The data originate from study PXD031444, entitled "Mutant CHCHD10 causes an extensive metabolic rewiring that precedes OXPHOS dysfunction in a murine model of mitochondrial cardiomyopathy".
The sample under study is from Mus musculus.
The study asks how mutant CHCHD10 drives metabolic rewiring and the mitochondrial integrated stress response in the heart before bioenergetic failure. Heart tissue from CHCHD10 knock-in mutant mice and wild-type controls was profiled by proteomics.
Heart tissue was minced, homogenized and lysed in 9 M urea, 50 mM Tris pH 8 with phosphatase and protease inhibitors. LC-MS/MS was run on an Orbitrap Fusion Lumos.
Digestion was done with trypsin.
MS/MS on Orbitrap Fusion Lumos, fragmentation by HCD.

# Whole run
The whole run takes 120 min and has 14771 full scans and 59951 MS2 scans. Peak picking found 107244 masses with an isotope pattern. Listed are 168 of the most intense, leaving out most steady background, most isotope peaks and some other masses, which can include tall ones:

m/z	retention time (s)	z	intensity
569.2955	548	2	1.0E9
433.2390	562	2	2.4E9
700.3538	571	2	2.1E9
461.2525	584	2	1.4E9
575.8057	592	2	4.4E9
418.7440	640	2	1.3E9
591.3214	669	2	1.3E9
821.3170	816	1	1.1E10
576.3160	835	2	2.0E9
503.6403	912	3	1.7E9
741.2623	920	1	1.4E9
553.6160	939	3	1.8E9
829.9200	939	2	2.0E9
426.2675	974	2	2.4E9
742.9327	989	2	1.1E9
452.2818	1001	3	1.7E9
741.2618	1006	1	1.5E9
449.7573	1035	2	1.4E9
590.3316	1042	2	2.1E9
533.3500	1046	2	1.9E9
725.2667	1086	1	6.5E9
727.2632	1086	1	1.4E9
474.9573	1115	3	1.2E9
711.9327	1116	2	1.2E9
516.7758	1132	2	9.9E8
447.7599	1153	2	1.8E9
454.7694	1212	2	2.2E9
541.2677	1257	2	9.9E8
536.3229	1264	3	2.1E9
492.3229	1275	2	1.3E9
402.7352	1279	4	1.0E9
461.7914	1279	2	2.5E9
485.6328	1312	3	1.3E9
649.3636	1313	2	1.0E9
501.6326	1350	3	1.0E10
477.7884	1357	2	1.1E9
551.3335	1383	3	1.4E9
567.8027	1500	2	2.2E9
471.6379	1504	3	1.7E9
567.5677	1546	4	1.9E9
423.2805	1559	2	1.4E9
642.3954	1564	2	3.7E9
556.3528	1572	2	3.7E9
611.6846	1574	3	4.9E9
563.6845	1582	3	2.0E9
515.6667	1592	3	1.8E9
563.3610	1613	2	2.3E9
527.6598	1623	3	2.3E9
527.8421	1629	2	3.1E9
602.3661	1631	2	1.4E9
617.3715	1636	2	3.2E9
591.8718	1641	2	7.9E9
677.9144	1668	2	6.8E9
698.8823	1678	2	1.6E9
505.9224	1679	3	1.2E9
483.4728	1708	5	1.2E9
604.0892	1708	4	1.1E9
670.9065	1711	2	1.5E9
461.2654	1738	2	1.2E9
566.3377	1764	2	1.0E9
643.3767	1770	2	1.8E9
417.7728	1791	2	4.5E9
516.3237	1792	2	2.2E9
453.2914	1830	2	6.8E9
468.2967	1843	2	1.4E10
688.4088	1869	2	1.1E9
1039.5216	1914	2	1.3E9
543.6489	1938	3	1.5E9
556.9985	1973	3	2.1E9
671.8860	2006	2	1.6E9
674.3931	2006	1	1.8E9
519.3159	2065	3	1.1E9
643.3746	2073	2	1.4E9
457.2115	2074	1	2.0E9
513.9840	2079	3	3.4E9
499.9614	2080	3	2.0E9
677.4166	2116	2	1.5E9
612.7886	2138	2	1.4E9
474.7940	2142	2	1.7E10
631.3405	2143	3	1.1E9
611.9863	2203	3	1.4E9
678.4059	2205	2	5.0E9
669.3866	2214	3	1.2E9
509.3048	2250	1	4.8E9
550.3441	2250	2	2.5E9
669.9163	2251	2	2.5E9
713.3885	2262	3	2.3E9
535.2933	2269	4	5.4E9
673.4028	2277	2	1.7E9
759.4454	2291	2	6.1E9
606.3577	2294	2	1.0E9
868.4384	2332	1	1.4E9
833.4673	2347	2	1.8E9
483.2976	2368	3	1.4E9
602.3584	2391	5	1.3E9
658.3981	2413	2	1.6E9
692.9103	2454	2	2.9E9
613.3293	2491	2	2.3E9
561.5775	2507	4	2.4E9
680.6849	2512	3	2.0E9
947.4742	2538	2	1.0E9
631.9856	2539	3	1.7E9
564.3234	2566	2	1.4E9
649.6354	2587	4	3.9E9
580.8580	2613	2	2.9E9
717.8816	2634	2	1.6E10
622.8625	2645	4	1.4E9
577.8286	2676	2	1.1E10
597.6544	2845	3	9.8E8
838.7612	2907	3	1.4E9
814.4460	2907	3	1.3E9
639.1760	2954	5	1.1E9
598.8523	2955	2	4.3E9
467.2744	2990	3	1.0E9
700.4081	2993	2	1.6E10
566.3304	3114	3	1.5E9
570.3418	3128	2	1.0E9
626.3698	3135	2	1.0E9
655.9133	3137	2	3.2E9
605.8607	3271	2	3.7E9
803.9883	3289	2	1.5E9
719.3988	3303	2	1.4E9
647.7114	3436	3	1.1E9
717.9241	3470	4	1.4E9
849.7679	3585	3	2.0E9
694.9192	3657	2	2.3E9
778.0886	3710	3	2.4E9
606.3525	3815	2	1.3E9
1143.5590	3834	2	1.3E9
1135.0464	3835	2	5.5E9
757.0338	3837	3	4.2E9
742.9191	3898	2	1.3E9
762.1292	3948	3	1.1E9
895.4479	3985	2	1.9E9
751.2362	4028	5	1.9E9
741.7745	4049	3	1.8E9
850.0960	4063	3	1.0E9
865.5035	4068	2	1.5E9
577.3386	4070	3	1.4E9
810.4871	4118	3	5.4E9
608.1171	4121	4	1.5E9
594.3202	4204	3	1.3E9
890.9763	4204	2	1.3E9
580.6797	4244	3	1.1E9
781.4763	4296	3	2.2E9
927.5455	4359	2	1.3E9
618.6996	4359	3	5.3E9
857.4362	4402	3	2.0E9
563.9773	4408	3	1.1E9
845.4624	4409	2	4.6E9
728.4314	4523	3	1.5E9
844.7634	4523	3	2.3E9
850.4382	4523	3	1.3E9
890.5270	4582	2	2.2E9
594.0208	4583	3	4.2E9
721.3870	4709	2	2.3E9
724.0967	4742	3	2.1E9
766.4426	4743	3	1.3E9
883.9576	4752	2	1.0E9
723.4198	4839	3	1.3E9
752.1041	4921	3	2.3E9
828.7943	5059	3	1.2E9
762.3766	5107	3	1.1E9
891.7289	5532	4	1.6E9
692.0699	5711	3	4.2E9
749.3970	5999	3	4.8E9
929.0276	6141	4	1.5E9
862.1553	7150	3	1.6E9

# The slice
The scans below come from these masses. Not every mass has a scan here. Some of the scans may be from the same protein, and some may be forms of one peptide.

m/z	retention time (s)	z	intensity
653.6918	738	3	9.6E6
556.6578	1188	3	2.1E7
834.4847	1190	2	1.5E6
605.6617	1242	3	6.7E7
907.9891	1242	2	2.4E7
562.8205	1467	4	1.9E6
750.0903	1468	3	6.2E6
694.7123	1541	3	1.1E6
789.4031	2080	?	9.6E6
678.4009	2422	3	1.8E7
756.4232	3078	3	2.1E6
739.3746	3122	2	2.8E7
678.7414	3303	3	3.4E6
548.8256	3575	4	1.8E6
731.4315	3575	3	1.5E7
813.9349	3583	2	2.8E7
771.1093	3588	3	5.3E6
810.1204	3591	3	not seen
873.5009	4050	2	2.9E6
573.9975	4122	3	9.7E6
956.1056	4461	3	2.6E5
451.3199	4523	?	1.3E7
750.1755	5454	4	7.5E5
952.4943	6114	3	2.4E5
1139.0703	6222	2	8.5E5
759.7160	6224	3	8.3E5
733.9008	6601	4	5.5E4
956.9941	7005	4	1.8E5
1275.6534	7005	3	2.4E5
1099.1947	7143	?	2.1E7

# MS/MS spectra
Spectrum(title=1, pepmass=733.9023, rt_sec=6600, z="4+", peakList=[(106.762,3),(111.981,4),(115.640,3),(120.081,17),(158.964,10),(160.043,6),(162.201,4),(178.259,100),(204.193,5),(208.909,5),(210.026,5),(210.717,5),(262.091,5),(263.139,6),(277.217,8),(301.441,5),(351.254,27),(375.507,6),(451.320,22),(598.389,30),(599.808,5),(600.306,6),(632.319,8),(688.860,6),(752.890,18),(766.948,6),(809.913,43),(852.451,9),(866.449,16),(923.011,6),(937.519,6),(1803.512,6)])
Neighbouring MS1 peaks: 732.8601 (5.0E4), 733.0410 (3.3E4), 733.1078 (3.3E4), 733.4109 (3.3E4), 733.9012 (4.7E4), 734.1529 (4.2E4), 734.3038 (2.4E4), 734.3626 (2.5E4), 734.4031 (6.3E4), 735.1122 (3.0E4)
Interpretation: [TMTpro]-DAFERNPELQNLLLDDFFK[TMTpro] - highly likely
Protein: 6-phosphogluconate dehydrogenase, decarboxylating (Pgd, Q9DCD0)
Annotation: imm. F at 120.081, y1 at 451.320, y2 at 598.389, b8(2+) at 632.319, b9(2+) at 688.860, b10(2+) at 752.890, b11(2+) at 809.913, b12(2+) at 866.449

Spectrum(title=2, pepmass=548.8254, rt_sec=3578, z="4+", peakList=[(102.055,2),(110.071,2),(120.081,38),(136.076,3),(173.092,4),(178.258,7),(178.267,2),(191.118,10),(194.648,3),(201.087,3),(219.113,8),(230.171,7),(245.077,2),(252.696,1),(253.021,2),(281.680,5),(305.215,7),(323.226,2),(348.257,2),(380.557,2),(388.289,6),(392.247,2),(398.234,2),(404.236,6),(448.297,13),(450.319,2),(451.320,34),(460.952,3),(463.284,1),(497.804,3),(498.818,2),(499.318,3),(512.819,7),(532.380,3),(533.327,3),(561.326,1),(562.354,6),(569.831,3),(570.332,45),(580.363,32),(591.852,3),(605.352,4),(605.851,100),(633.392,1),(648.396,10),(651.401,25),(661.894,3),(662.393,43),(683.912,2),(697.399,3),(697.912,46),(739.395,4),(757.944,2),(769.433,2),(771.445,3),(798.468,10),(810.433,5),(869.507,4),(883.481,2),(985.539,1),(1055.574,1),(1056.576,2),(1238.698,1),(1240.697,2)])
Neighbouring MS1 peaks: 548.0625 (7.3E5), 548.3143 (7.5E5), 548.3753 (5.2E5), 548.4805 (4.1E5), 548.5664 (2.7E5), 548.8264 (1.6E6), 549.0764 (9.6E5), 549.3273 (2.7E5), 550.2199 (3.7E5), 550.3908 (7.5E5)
Interpretation: [TMTpro]-SAK[TMTpro]EDAIAFAEK[TMTpro] - almost certain
Protein: NADH dehydrogenase [ubiquinone] iron-sulfur protein 4, mitochondrial (Ndufs4, Q9CXZ1)
Annotation: imm. E at 102.055, imm. F at 120.081, AE-CO internal at 173.092, AF-CO internal at 191.118, AE internal at 201.087, AF internal at 219.113, ED internal at 245.077, y2-H2O(2+) at 281.680, cleaved tag at 305.215, b1 at 392.247, b3(2+) at 448.297, y1 at 451.320, b2 at 463.284, b4(2+) at 512.819, b5-H2O(2+) at 561.326, y2-H2O at 562.354, b5(2+) at 570.332, y2 at 580.363, b6(2+) at 605.851, y3-H2O at 633.392, y3 at 651.401, b7(2+) at 662.393, b8(2+) at 697.912, b9(2+) at 771.445, y4 at 798.468, y5 at 869.507

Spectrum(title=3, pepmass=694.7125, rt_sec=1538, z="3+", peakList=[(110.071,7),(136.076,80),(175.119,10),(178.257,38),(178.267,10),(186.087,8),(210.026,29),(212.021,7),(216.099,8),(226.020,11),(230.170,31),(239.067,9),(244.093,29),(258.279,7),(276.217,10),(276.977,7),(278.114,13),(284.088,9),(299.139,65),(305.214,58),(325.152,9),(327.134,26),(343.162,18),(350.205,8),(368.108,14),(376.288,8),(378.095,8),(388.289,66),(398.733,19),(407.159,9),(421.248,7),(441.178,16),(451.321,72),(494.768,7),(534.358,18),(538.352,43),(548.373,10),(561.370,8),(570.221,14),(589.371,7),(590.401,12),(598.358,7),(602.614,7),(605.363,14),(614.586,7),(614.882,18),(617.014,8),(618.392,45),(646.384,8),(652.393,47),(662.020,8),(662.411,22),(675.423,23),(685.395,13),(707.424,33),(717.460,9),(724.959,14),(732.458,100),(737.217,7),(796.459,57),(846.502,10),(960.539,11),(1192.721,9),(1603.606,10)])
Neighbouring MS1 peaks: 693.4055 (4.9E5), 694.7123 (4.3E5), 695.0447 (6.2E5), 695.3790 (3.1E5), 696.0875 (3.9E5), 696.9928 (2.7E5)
Interpretation: YYNEVGQK[TMTpro]PTM[Oxidation]K[TMTpro] - almost certain
Protein: Ferrochelatase, mitochondrial (Fech, P22315)
Annotation: imm. Y at 136.076, a2 at 299.139, cleaved tag at 305.214, NEV-H2O internal at 325.152, b2 at 327.134, NEV internal at 343.162, y3(2+) at 350.205, y4(2+) at 398.733, YNE internal at 407.159, b3 at 441.178, y1 at 451.321, y2-CH4SO at 534.358, b4 at 570.221, y2 at 598.358, y5(2+) at 614.882, GQK[TMTpro] internal at 618.392, y7-CH4SO(2+) at 675.423, y7(2+) at 707.424, VGQK[TMTpro] internal at 717.460, y4-CH4SO at 732.458, y4 at 796.459

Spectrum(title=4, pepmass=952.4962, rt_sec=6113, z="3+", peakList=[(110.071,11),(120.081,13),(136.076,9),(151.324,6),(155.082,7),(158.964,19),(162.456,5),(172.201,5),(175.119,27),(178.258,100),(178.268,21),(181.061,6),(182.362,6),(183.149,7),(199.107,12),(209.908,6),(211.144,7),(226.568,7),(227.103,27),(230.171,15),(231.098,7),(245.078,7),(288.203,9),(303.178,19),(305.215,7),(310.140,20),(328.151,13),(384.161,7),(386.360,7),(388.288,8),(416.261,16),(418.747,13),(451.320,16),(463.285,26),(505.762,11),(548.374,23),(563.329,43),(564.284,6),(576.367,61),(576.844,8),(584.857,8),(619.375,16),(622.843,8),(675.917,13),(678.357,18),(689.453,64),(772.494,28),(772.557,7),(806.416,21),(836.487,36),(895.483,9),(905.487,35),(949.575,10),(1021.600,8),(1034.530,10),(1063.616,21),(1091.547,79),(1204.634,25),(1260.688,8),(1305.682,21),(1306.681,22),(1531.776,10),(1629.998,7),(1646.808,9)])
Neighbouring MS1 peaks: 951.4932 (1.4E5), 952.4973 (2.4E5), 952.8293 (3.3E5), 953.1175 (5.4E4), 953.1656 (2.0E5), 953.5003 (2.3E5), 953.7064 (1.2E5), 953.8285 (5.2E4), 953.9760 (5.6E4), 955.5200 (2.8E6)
Interpretation: [TMTpro]-TGILM[Oxidation]LNM[Oxidation]GGPETLGEVQDFLQR - almost certain
Protein: Ferrochelatase, mitochondrial (Fech, P22315)
Annotation: imm. F at 120.081, GP internal at 155.082, y1 at 175.119, PE-CO internal at 199.107, PE internal at 227.103, ET internal at 231.098, y2 at 303.178, cleaved tag at 305.215, PET-H2O internal at 310.140, PET internal at 328.151, y3 at 416.261, b2 at 463.285, a3 at 548.374, y4 at 563.329, b3 at 576.367, y5 at 678.357, b4 at 689.453, b5-CH4SO at 772.494, y6 at 806.416, b5 at 836.487, y7 at 905.487, b6 at 949.575, y8 at 1034.530, b7 at 1063.616, y9 at 1091.547, y10 at 1204.634, b10-CH4SO at 1260.688, y11 at 1305.682, b10-H2O at 1306.681, y13 at 1531.776

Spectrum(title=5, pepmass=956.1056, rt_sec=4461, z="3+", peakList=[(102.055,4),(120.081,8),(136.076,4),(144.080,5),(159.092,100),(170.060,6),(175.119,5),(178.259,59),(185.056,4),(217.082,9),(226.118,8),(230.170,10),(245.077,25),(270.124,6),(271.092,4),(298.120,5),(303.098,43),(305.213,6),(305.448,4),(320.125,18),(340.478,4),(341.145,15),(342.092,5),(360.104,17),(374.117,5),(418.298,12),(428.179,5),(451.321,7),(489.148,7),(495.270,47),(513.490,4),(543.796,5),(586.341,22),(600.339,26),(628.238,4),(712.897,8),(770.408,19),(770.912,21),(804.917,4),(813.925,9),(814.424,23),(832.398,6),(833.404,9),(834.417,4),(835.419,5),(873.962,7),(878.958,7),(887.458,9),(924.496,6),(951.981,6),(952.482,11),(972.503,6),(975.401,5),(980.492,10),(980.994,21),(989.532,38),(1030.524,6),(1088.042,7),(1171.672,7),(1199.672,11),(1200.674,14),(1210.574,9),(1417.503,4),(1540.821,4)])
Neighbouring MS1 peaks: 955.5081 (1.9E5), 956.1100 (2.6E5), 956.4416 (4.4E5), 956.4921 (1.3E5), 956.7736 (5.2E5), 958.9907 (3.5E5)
Interpretation: [TMTpro]-LGNREDPLPQDSFEGVDEDEWD - almost certain
Protein: Coronin-7 (Coro7, Q9D2V7)
Annotation: imm. E at 102.055, imm. F at 120.081, imm. W at 159.092, ED-CO internal at 217.082, PQ internal at 226.118, ED internal at 245.077, cleaved tag at 305.213, y2 at 320.125, PQD internal at 341.145, DED-H2O internal at 342.092, DED internal at 360.104, EDE internal at 374.117, b1 at 418.298, PQDS internal at 428.179, DEDE internal at 489.148, b6(2+) at 495.270, b7(2+) at 543.796, b8(2+) at 600.339, b10(2+) at 712.897, b11(2+) at 770.408, b11(2+) 13C at 770.912, b12-H2O(2+) at 804.917, b12(2+) at 813.925, b13(2+) at 887.458, b14(2+) at 951.981, b14(2+) 13C at 952.482, b6-NH3 at 972.503, b15(2+) at 980.492, b15(2+) 13C at 980.994, b6 at 989.532, a8 at 1171.672, b8 at 1199.672, b8 13C at 1200.674

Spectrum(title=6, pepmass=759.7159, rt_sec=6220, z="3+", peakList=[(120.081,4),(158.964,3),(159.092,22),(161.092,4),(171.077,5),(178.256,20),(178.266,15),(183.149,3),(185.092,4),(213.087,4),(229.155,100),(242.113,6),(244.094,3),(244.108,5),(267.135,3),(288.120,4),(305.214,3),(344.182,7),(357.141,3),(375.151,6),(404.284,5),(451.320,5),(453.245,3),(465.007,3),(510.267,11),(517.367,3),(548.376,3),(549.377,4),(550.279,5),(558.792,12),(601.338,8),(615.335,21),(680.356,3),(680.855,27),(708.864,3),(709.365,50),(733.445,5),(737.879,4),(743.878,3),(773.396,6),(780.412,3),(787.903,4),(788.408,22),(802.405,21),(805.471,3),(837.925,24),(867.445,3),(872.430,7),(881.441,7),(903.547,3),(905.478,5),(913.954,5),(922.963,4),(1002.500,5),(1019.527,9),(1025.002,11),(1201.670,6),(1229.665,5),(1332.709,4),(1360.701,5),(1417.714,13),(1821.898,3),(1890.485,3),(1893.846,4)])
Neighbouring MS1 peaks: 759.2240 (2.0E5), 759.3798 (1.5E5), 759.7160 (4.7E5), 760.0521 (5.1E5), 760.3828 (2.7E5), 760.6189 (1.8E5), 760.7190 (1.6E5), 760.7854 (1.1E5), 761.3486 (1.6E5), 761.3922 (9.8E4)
Interpretation: [TMTpro]-ERWENPLMGWASTADPL - almost certain
Protein: NADH dehydrogenase [ubiquinone] iron-sulfur protein 4, mitochondrial (Ndufs4, Q9CXZ1)
Annotation: imm. W at 159.092, DP-CO internal at 185.092, DP internal at 213.087, y2 at 229.155, EN internal at 244.094, GW internal at 244.108, TAD internal at 288.120, cleaved tag at 305.214, y3 at 344.182, MGW internal at 375.151, b4(2+) at 453.245, b5(2+) at 510.267, b6-NH3(2+) at 550.279, b6(2+) at 558.792, b7(2+) at 615.335, b8(2+) at 680.855, b9(2+) at 709.365, b10(2+) at 802.405, b11(2+) at 837.925, b12-H2O(2+) at 872.430, b12(2+) at 881.441, b4 at 905.478, b13-H2O(2+) at 922.963, b5-NH3 at 1002.500, b5 at 1019.527, b15(2+) at 1025.002, a7 at 1201.670, b7 at 1229.665, a8 at 1332.709, b8 at 1360.701, b9 at 1417.714

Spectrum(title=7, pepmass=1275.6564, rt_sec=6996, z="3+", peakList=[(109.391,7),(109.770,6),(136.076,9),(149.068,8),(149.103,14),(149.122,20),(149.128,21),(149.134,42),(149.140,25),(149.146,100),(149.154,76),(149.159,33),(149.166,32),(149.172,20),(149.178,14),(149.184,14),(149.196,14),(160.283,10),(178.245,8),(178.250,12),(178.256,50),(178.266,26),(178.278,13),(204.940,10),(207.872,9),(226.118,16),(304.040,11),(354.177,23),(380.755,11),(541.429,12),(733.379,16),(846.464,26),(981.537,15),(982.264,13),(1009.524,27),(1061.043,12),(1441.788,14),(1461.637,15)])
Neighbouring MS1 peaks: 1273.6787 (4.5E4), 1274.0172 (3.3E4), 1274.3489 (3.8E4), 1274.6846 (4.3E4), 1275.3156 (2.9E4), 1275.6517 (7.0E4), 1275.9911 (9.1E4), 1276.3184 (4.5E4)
Interpretation: [TMTpro]-GENQLYC[Carbamidomethyl]YEVTPQQPALSPVTQC[Carbamidomethyl]ILENVLR picked at isotope +1 - about even
Protein: Coronin-7 (Coro7, Q9D2V7), if the peptide is right
Annotation: imm. Y at 136.076, b4 at 733.379, b5 at 846.464, a6 at 981.537, b6 at 1009.524, y12 at 1441.788

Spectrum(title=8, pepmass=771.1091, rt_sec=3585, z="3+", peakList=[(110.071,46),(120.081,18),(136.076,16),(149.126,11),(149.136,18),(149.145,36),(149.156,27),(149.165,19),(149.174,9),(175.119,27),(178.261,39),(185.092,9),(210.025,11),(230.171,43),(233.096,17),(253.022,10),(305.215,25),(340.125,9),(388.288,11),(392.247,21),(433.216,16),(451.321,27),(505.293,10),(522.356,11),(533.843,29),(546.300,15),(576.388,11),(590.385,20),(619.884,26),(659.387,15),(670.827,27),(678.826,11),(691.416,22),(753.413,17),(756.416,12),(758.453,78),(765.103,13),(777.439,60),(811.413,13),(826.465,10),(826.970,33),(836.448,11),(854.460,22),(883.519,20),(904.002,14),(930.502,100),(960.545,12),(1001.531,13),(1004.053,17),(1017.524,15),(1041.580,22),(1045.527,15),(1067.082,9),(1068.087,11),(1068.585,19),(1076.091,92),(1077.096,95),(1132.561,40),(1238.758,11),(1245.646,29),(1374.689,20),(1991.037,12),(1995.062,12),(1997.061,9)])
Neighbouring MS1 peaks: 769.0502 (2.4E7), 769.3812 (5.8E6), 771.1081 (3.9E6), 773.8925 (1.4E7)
Interpretation: [TMTpro]-SLK[TMTpro]EISDGDVIISGNR - almost certain
Protein: Epidermal growth factor receptor (Egfr, Q01279)
Annotation: y1 at 175.119, cleaved tag at 305.215, b1 at 392.247, y4 at 433.216, b4(2+) at 533.843, y5 at 546.300, b5(2+) at 590.385, y6 at 659.387, b7(2+) at 691.416, y7 at 758.453, precursor-H2O(3+) at 765.103, b9(2+) at 777.439, b10(2+) at 826.970, b11(2+) at 883.519, y14(2+) at 904.002, y9 at 930.502, y15(2+) at 960.545, y10 at 1045.527, y11 at 1132.561, y12 at 1245.646, y13 at 1374.689

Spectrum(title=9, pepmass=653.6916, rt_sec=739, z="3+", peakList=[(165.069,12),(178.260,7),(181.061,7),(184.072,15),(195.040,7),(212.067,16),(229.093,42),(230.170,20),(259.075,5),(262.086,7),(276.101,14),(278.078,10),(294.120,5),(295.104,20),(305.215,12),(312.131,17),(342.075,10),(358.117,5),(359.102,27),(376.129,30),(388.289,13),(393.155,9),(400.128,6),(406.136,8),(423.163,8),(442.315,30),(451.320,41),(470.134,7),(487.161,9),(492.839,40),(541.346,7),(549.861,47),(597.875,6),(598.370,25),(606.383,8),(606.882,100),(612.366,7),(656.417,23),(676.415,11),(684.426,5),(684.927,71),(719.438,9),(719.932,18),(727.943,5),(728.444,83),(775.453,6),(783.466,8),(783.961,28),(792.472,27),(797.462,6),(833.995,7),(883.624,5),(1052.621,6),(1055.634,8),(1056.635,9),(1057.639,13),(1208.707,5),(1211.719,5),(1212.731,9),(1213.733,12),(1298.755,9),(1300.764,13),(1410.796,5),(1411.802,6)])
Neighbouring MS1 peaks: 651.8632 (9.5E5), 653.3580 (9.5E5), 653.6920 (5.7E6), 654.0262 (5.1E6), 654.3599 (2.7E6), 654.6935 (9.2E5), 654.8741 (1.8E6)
Interpretation: NNM[Oxidation]QSGVNNTK[TMTpro]K[TMTpro] - almost certain
Protein: NADH dehydrogenase [ubiquinone] iron-sulfur protein 4, mitochondrial (Ndufs4, Q9CXZ1)
Annotation: b2-NH3 at 212.067, b2 at 229.093, NM[Oxidation] internal at 262.086, M[Oxidation]Q internal at 276.101, cleaved tag at 305.215, b3-CH4SO at 312.131, b3-H2O at 358.117, b3-NH3 at 359.102, b3 at 376.129, y2(2+) at 442.315, y1 at 451.320, b4-NH3 at 487.161, y3(2+) at 492.839, y4-NH3(2+) at 541.346, y4(2+) at 549.861, y5-H2O(2+) at 597.875, y5-NH3(2+) at 598.370, y5(2+) at 606.882, y6(2+) at 656.417, y7-NH3(2+) at 676.415, y7(2+) at 684.927, y8-H2O(2+) at 719.438, y8-NH3(2+) at 719.932, y8(2+) at 728.444, y9-H2O(2+) at 783.466, y9-NH3(2+) at 783.961, y9(2+) at 792.472, y2 at 883.624

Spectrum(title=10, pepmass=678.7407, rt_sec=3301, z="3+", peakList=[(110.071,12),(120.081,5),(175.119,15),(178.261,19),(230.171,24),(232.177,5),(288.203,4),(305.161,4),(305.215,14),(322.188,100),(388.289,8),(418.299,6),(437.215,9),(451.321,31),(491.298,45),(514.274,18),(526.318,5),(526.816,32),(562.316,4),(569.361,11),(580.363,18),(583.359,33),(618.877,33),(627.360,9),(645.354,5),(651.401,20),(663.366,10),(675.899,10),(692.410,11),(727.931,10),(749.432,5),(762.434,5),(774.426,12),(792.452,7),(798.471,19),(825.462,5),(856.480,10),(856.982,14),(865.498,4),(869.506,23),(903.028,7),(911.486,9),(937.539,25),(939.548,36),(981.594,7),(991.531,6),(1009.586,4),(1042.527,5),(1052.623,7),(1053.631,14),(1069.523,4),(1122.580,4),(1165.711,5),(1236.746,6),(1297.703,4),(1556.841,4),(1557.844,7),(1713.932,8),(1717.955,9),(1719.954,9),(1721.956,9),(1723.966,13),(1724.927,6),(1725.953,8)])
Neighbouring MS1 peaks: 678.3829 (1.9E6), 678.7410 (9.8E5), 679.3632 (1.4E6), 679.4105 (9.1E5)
Relative to scan 2, this peptide measures about 158.07 Da lighter. Shared peaks include scan 2's y1, y2, y3, y4 and y5. Shifted by that mass, divided by the ion's charge: scan 2's b5(2+) to 491.298 (b3(2+) here), b6(2+) to 526.816 (b4(2+) here), b7(2+) to 583.359 (b5(2+) here), b8(2+) to 618.877 (b6(2+) here), b9(2+) to 692.410 (b7(2+) here).
Interpretation: [TMTpro]-K[TMTpro]EDAIAFAEK[TMTpro] - almost certain
Protein: NADH dehydrogenase [ubiquinone] iron-sulfur protein 4, mitochondrial (Ndufs4, Q9CXZ1)
Annotation: imm. F at 120.081, cleaved tag at 305.215, y1 at 451.321, b3(2+) at 491.298, b4(2+) at 526.816, y2 at 580.363, b5(2+) at 583.359, b6(2+) at 618.877, y3 at 651.401, b7(2+) at 692.410, b8(2+) at 727.931, b9(2+) at 792.452, y4 at 798.471, y5 at 869.506, b3 at 981.594, b4 at 1052.623, y7 at 1053.631, b5 at 1165.711, b6 at 1236.746, y9 at 1297.703

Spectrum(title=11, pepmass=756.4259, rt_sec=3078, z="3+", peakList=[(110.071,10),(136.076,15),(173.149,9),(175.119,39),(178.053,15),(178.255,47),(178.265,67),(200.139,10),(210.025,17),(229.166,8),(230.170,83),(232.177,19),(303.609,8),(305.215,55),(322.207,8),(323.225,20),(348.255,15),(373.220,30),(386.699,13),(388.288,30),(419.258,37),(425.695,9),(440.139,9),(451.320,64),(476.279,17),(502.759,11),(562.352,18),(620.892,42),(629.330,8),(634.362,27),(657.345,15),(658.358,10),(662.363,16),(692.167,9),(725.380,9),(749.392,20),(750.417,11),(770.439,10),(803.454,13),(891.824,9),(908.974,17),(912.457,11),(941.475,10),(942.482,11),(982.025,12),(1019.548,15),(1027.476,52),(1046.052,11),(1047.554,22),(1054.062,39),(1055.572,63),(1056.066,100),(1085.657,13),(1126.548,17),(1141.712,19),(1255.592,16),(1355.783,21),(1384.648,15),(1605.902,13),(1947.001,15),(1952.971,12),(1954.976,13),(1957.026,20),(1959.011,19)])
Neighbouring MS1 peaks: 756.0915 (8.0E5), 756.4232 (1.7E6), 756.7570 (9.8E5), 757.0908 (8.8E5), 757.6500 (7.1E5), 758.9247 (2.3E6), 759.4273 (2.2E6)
Interpretation: [TMTpro]-NGWSYDVEEK[TMTpro]K[TMTpro] - almost certain
Protein: NADH dehydrogenase [ubiquinone] iron-sulfur protein 4, mitochondrial (Ndufs4, Q9CXZ1)
Annotation: imm. Y at 136.076, cleaved tag at 305.215, b1 at 419.258, y1 at 451.320, b2 at 476.279, y4-H2O(2+) at 562.352, y5(2+) at 620.892, a3 at 634.362, b3 at 662.363, b4 at 749.392, precursor-H2O(3+) at 750.417, y8(2+) at 803.454, b10(2+) at 908.974, b5 at 912.457, b6 at 1027.476, b7 at 1126.548, y4 at 1141.712, b8 at 1255.592, b9 at 1384.648, y8 at 1605.902

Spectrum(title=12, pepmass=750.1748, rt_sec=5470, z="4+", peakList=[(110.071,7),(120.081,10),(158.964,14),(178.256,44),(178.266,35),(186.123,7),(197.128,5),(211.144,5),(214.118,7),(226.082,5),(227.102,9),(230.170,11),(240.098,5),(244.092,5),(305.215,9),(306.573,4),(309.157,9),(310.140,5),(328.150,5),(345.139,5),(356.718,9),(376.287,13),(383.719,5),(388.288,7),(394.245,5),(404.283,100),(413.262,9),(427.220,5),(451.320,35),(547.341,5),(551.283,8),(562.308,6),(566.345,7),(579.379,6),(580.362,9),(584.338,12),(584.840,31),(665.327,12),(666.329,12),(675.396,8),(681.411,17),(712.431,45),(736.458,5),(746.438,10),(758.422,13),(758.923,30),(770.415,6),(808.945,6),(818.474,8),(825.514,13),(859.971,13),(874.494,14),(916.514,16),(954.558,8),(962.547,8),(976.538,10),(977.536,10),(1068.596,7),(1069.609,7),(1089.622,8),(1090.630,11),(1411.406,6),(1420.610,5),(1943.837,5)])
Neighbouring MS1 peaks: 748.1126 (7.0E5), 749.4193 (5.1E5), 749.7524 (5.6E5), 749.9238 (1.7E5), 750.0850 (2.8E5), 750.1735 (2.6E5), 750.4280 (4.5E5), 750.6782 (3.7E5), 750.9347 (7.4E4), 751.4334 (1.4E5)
Interpretation: [TMTpro]-VPPGGLENVLTTPETVLTGHTEK[TMTpro] - almost certain
Protein: Coronin-7 (Coro7, Q9D2V7)
Annotation: imm. H at 110.071, cleaved tag at 305.215, PPGG internal at 309.157, TPE-H2O internal at 310.140, TPE internal at 328.150, a1 at 376.287, b1 at 404.283, PETV internal at 427.220, y1 at 451.320, PPGGLE internal at 551.283, y2 at 580.362, y3 at 681.411, b5 at 712.431, y11(2+) at 758.422, y12(2+) at 808.945, y4 at 818.474, b6 at 825.514, b7 at 954.558, y6 at 976.538, y6 13C at 977.536, b8 at 1068.596, y7 at 1089.622, y7 13C at 1090.630

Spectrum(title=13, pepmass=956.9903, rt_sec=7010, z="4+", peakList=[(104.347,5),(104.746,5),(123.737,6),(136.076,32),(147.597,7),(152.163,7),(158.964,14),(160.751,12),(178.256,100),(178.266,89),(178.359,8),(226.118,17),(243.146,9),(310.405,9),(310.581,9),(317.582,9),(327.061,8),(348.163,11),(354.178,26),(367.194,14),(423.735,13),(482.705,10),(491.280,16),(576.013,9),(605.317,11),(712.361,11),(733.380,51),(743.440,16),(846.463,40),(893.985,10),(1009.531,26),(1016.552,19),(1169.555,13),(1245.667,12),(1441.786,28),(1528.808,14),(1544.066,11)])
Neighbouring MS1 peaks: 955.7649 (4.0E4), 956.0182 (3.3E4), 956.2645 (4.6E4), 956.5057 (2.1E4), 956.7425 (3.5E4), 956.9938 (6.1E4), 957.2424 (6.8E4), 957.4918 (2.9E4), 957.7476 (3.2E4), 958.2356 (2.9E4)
Interpretation: [TMTpro]-GENQLYC[Carbamidomethyl]YEVTPQQPALSPVTQC[Carbamidomethyl]ILENVLR picked at isotope +1 - highly likely
Protein: Coronin-7 (Coro7, Q9D2V7)
Annotation: imm. Y at 136.076, PQQ internal at 354.178, b2 at 491.280, b3 at 605.317, b4 at 733.380, y6 at 743.440, b5 at 846.463, b6 at 1009.531, y8 at 1016.552, b7 at 1169.555, y10 at 1245.667, y12 at 1441.786, y13 at 1528.808

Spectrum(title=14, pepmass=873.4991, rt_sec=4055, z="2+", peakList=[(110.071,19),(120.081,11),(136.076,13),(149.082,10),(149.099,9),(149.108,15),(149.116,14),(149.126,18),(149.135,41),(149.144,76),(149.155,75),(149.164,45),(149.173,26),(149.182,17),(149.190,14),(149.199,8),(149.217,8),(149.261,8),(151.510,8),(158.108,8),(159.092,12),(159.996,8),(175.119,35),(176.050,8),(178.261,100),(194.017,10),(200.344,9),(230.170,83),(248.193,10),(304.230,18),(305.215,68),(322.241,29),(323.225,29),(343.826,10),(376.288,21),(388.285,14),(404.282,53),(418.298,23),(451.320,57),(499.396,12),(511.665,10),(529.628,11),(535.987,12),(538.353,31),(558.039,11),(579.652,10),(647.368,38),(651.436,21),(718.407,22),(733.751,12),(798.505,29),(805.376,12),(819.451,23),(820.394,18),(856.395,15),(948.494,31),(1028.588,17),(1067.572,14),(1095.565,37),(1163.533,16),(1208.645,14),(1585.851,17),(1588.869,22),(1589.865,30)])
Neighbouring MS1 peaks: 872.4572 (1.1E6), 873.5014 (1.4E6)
Interpretation: [TMTpro]-VNEATEFLSK[TMTpro] - almost certain
Protein: Protein mono-ADP-ribosyltransferase PARP4 (Parp4, E9PYK3)
Annotation: imm. F at 120.081, cleaved tag at 305.215, a1 at 376.288, b1 at 404.282, y1 at 451.320, y2 at 538.353, b3 at 647.368, y3 at 651.436, b4 at 718.407, y4 at 798.505, b5 at 819.451, b6 at 948.494, y6 at 1028.588, a7 at 1067.572, b7 at 1095.565, b8 at 1208.645

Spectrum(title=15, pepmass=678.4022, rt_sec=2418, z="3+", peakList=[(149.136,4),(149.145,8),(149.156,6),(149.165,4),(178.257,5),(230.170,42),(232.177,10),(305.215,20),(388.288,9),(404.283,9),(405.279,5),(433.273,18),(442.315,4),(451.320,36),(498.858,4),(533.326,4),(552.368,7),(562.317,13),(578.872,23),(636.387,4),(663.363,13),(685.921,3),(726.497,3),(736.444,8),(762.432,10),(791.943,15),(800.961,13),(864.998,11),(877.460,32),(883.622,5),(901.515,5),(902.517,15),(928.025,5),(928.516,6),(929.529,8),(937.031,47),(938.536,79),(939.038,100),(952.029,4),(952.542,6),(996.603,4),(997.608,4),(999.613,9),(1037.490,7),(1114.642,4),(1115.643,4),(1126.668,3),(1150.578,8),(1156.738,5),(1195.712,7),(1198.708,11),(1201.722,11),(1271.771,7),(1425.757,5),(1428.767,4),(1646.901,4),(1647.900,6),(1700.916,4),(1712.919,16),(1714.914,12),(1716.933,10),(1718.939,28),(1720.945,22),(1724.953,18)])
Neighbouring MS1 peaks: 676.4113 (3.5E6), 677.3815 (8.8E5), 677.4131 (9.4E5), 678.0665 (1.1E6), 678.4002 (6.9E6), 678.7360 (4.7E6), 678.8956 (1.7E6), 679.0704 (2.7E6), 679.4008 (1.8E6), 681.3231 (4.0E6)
Interpretation: [TMTpro]-QETVDC[Carbamidomethyl]LK[TMTpro]K[TMTpro] - almost certain
Protein: Calcium/calmodulin-dependent protein kinase type II subunit delta (Camk2d, Q6PHZ2) (or a close relative)
Annotation: cleaved tag at 305.215, a1 at 405.279, b1 at 433.273, y2(2+) at 442.315, y1 at 451.320, y3(2+) at 498.858, b2 at 562.317, y4(2+) at 578.872, y5(2+) at 636.387, b3 at 663.363, y6(2+) at 685.921, y7(2+) at 736.444, b4 at 762.432, b8(2+) at 791.943, y8(2+) at 800.961, b5 at 877.460, y2 at 883.622, b6 at 1037.490, b7 at 1150.578, y4 at 1156.738, y5 at 1271.771

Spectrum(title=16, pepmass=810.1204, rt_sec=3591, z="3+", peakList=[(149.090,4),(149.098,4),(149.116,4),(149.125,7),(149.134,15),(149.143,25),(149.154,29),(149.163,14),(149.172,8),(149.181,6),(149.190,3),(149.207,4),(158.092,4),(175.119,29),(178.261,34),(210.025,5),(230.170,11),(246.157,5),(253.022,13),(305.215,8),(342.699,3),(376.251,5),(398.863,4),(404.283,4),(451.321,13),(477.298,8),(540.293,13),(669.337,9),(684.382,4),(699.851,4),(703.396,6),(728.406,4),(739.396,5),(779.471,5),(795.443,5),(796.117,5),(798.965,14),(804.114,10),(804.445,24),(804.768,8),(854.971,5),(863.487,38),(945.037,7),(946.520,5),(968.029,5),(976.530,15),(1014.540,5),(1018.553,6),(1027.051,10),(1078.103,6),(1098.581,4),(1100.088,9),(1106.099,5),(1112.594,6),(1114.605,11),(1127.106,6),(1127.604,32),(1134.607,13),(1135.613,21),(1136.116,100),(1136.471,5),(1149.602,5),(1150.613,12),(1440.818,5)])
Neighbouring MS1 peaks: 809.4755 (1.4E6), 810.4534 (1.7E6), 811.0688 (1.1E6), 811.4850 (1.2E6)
Interpretation: [TMTpro]-ATPEERPK[TMTpro]LEEFFAR - almost certain
Protein: Glucose-6-phosphate 1-dehydrogenase X (G6pdx, Q00612)
Annotation: y1-NH3 at 158.092, y1 at 175.119, y2 at 246.157, cleaved tag at 305.215, b1 at 376.251, b2 at 477.298, y4 at 540.293, y5 at 669.337, b4 at 703.396, y10(2+) at 798.965, precursor-H2O(3+) at 804.114, precursor-NH3(3+) at 804.445, y11-NH3(2+) at 854.971, y11(2+) at 863.487, b11(2+) at 945.037, y13-NH3(2+) at 968.029, y13(2+) at 976.530, y14(2+) at 1027.051, y9 at 1440.818

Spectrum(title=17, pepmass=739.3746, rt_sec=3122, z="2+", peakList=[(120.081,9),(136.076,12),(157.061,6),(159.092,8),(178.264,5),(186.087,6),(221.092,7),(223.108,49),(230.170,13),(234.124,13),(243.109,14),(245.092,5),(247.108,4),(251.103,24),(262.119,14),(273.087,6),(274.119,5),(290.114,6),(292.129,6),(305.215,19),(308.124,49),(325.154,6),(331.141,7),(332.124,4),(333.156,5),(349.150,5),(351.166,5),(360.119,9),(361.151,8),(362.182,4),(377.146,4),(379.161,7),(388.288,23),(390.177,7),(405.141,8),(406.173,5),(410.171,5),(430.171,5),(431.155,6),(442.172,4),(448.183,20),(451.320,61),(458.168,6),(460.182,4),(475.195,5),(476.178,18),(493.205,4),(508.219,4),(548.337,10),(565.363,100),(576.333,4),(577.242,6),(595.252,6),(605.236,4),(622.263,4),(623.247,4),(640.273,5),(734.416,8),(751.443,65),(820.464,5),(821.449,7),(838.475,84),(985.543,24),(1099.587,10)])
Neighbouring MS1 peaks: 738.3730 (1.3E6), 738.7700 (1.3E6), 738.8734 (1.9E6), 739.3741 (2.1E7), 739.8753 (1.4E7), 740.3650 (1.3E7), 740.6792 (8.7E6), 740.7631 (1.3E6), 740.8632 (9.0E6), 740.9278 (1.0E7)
Interpretation: SYGANFSWNK[TMTpro] - almost certain
Protein: NADH dehydrogenase [ubiquinone] iron-sulfur protein 4, mitochondrial (Ndufs4, Q9CXZ1)
Annotation: imm. F at 120.081, imm. Y at 136.076, imm. W at 159.092, AN internal at 186.087, YG internal at 221.092, a2 at 223.108, NF-CO internal at 234.124, GAN internal at 243.109, b2 at 251.103, NF internal at 262.119, SW internal at 274.119, b3-H2O at 290.114, YGA internal at 292.129, cleaved tag at 305.215, b3 at 308.124, NFS-H2O internal at 331.141, ANF internal at 333.156, NFS internal at 349.150, a4 at 351.166, b4-H2O at 361.151, b4 at 379.161, GANF internal at 390.177, YGAN internal at 406.173, y1 at 451.320, b5-H2O at 475.195, b5-NH3 at 476.178, b5 at 493.205, y2-NH3 at 548.337, y2 at 565.363, b6-H2O at 622.263, b6-NH3 at 623.247, b6 at 640.273, y3-NH3 at 734.416, y3 at 751.443, y4-H2O at 820.464, y4-NH3 at 821.449, y4 at 838.475, y5 at 985.543, y6 at 1099.587

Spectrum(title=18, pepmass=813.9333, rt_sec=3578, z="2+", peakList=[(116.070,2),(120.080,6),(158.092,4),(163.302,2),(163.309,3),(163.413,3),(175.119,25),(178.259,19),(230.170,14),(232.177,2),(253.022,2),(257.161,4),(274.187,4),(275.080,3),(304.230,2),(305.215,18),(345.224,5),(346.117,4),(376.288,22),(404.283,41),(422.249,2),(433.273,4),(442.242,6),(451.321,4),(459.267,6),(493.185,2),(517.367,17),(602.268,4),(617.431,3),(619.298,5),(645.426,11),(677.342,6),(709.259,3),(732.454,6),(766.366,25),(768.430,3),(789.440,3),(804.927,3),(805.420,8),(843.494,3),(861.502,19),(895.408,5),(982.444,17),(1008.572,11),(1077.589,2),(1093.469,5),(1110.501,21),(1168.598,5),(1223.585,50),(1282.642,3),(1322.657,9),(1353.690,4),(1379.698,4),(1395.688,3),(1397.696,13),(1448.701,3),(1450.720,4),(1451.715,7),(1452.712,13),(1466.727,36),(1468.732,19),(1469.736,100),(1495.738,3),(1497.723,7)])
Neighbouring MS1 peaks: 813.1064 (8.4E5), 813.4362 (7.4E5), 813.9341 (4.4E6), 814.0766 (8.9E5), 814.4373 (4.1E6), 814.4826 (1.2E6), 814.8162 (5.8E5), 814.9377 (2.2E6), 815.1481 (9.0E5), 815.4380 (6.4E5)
Interpretation: [TMTpro]-VLQSEFC[Carbamidomethyl]NAVR - almost certain
Protein: Protein lin-7 homolog C (Lin7c, O88952)
Annotation: imm. F at 120.080, y1-NH3 at 158.092, y1 at 175.119, y2-NH3 at 257.161, y2 at 274.187, C[Carbamidomethyl]N internal at 275.080, cleaved tag at 305.215, y3 at 345.224, C[Carbamidomethyl]NA internal at 346.117, a1 at 376.288, b1 at 404.283, y4-NH3 at 442.242, y4 at 459.267, FC[Carbamidomethyl]NA internal at 493.185, b2 at 517.367, y5-NH3 at 602.268, a3 at 617.431, y5 at 619.298, b3 at 645.426, b4 at 732.454, y6 at 766.366, precursor-H2O(2+) at 804.927, precursor-NH3(2+) at 805.420, b5-H2O at 843.494, b5 at 861.502, y7 at 895.408, y8 at 982.444, b6 at 1008.572, y9-NH3 at 1093.469, y9 at 1110.501, b7 at 1168.598, y10 at 1223.585, b8 at 1282.642, b9 at 1353.690

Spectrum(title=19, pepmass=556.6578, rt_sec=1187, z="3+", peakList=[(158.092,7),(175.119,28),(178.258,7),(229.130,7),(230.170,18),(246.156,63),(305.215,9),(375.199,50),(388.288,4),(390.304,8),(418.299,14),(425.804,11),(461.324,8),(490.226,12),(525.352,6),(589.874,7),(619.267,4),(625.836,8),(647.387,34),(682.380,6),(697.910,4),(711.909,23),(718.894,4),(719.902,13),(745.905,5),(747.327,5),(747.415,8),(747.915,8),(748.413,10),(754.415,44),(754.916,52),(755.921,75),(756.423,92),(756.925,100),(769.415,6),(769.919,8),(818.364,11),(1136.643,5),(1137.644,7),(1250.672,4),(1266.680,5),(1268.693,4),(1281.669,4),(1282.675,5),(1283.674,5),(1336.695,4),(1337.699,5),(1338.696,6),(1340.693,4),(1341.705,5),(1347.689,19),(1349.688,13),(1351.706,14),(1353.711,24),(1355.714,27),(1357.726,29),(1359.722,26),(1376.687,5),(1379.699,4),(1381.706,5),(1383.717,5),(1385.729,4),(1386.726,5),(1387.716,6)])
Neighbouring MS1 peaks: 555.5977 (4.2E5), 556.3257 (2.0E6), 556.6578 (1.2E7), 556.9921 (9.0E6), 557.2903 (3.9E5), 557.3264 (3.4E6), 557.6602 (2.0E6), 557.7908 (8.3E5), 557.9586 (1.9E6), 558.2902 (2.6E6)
Interpretation: [TMTpro]-IK[TMTpro]AQEDEAR - almost certain
Protein: Na(+)/H(+) exchange regulatory cofactor NHE-RF2 (Nherf2, Q9JHL1)
Annotation: y1-NH3 at 158.092, y1 at 175.119, y2-NH3 at 229.130, y2 at 246.156, cleaved tag at 305.215, y3 at 375.199, a1 at 390.304, b1 at 418.299, b2(2+) at 425.804, b3(2+) at 461.324, y4 at 490.226, b4(2+) at 525.352, b5(2+) at 589.874, y5 at 619.267, y8(2+) at 625.836, b6(2+) at 647.387, b7(2+) at 711.909, y6 at 747.327, y7 at 818.364, y8 at 1250.672

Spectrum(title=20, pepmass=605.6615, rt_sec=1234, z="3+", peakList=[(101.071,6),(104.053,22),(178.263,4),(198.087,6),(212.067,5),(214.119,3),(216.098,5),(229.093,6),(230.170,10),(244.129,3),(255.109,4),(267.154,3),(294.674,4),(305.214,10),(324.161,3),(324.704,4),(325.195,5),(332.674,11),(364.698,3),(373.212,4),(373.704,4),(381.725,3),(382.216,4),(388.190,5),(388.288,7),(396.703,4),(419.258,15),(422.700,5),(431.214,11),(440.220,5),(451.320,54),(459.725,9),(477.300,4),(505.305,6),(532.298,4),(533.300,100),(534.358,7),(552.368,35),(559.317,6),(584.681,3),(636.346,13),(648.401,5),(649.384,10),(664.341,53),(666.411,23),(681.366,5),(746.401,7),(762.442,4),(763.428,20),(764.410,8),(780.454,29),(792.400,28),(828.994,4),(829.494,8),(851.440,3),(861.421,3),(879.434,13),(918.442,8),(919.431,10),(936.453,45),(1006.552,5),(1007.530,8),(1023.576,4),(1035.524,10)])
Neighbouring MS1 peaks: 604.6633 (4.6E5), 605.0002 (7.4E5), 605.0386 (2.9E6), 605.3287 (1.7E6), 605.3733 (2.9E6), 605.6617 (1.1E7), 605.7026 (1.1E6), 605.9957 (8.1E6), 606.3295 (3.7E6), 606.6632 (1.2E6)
Interpretation: [TMTpro]-NNMQSGVNNTK[TMTpro] - almost certain
Protein: NADH dehydrogenase [ubiquinone] iron-sulfur protein 4, mitochondrial (Ndufs4, Q9CXZ1)
Annotation: imm. Q at 101.071, imm. M at 104.053, QS-H2O internal at 198.087, VN internal at 214.119, QS internal at 216.098, NN internal at 229.093, SGV internal at 244.129, cleaved tag at 305.214, y3-H2O(2+) at 324.704, y3-NH3(2+) at 325.195, y4-H2O(2+) at 381.725, y4-NH3(2+) at 382.216, b1 at 419.258, y1 at 451.320, a2 at 505.305, b2 at 533.300, y2-H2O at 534.358, y2 at 552.368, a3 at 636.346, y3-H2O at 648.401, y3-NH3 at 649.384, b3 at 664.341, y3 at 666.411, y4-H2O at 762.442, y4-NH3 at 763.428, a4 at 764.410, y4 at 780.454, b4 at 792.400, a5 at 851.440, b5-H2O at 861.421, b5 at 879.434, b6-H2O at 918.442, b6-NH3 at 919.431, b6 at 936.453, y7-NH3 at 1006.552, a7 at 1007.530, y7 at 1023.576, b7 at 1035.524

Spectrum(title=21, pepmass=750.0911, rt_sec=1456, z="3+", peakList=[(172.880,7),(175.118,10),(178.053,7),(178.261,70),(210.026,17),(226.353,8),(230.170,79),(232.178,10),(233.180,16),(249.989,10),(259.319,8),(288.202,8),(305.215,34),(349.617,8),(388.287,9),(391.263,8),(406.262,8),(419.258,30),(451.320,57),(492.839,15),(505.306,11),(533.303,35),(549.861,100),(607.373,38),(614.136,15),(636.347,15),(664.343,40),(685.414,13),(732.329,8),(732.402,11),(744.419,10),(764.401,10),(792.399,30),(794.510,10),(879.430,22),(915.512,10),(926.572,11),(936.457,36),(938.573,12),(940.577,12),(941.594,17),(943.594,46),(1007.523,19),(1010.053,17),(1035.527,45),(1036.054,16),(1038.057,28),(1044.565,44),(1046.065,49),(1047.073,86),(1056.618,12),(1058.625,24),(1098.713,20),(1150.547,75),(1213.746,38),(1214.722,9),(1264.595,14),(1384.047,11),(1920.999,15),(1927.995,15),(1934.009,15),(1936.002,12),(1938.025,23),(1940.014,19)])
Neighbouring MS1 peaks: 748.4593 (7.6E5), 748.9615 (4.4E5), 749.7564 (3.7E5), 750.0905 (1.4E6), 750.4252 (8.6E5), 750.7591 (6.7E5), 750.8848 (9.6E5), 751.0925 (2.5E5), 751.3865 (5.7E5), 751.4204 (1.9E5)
Relative to scan 9, this peptide measures about 289.20 Da heavier. Shared peaks include that scan's y1, y3(2+) and y4(2+).
Interpretation: [TMTpro]-NNMQSGVN[Deamidated]NTK[TMTpro]K[TMTpro] - almost certain
Protein: NADH dehydrogenase [ubiquinone] iron-sulfur protein 4, mitochondrial (Ndufs4, Q9CXZ1)
Annotation: cleaved tag at 305.215, a1 at 391.263, b1 at 419.258, y1 at 451.320, y3(2+) at 492.839, a2 at 505.306, b2 at 533.303, y4(2+) at 549.861, y5(2+) at 607.373, a3 at 636.347, b3 at 664.343, y7(2+) at 685.414, precursor-NH3(3+) at 744.419, a4 at 764.401, b4 at 792.399, b5 at 879.430, y11(2+) at 915.512, b6 at 936.457, a7 at 1007.523, b7 at 1035.527, y4 at 1098.713, b8 at 1150.547, y5 at 1213.746, b9 at 1264.595

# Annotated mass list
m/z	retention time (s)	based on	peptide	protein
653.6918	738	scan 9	NNM[Oxidation]QSGVNNTK[TMTpro]K[TMTpro]	Ndufs4
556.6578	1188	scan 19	[TMTpro]-IK[TMTpro]AQEDEAR	Nherf2
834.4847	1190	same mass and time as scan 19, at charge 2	[TMTpro]-IK[TMTpro]AQEDEAR	Nherf2
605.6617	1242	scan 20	[TMTpro]-NNMQSGVNNTK[TMTpro]	Ndufs4
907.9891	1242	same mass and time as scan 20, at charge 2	[TMTpro]-NNMQSGVNNTK[TMTpro]	Ndufs4
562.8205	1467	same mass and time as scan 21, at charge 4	[TMTpro]-NNMQSGVN[Deamidated]NTK[TMTpro]K[TMTpro]	Ndufs4
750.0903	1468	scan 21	[TMTpro]-NNMQSGVN[Deamidated]NTK[TMTpro]K[TMTpro]	Ndufs4
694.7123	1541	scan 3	YYNEVGQK[TMTpro]PTM[Oxidation]K[TMTpro]	Fech
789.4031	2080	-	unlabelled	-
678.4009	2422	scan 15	[TMTpro]-QETVDC[Carbamidomethyl]LK[TMTpro]K[TMTpro]	Camk2d (or a close relative)
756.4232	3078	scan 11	[TMTpro]-NGWSYDVEEK[TMTpro]K[TMTpro]	Ndufs4
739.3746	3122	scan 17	SYGANFSWNK[TMTpro]	Ndufs4
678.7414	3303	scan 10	[TMTpro]-K[TMTpro]EDAIAFAEK[TMTpro]	Ndufs4
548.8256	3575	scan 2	[TMTpro]-SAK[TMTpro]EDAIAFAEK[TMTpro]	Ndufs4
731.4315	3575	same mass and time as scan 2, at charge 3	[TMTpro]-SAK[TMTpro]EDAIAFAEK[TMTpro]	Ndufs4
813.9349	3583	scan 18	[TMTpro]-VLQSEFC[Carbamidomethyl]NAVR	Lin7c
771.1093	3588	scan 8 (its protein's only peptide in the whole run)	[TMTpro]-SLK[TMTpro]EISDGDVIISGNR	Egfr (rests on one peptide)
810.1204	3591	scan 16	[TMTpro]-ATPEERPK[TMTpro]LEEFFAR	G6pdx
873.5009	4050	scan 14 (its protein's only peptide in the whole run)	[TMTpro]-VNEATEFLSK[TMTpro]	Parp4 (rests on one peptide)
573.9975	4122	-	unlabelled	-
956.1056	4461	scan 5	[TMTpro]-LGNREDPLPQDSFEGVDEDEWD	Coro7
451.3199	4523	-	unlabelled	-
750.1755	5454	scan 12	[TMTpro]-VPPGGLENVLTTPETVLTGHTEK[TMTpro]	Coro7
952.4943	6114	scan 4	[TMTpro]-TGILM[Oxidation]LNM[Oxidation]GGPETLGEVQDFLQR	Fech
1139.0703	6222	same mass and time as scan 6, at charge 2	[TMTpro]-ERWENPLMGWASTADPL	Ndufs4
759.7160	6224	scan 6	[TMTpro]-ERWENPLMGWASTADPL	Ndufs4
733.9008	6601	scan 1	[TMTpro]-DAFERNPELQNLLLDDFFK[TMTpro]	Pgd
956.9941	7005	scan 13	[TMTpro]-GENQLYC[Carbamidomethyl]YEVTPQQPALSPVTQC[Carbamidomethyl]ILENVLR picked at isotope +1	Coro7
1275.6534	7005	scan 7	[TMTpro]-GENQLYC[Carbamidomethyl]YEVTPQQPALSPVTQC[Carbamidomethyl]ILENVLR picked at isotope +1 (uncertain)	Coro7, if the peptide is right
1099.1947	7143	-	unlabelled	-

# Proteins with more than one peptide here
- Scans 2, 6, 9, 10, 11, 17, 20 and 21: 7 peptides of NADH dehydrogenase [ubiquinone] iron-sulfur protein 4, mitochondrial (Ndufs4, Q9CXZ1). These scans cover residues 85-96, 105-121, 129-151 and 159-168 of its 175 residues.
- Scans 3 and 4: 2 peptides of Ferrochelatase, mitochondrial (Fech, P22315). These scans cover residues 68-90 and 208-219 of its 422 residues.
- Scans 5, 12 and 13: 3 peptides of Coronin-7 (Coro7, Q9D2V7). These scans cover residues 281-310, 571-593 and 901-922 of its 922 residues. Scan 7 may belong here too.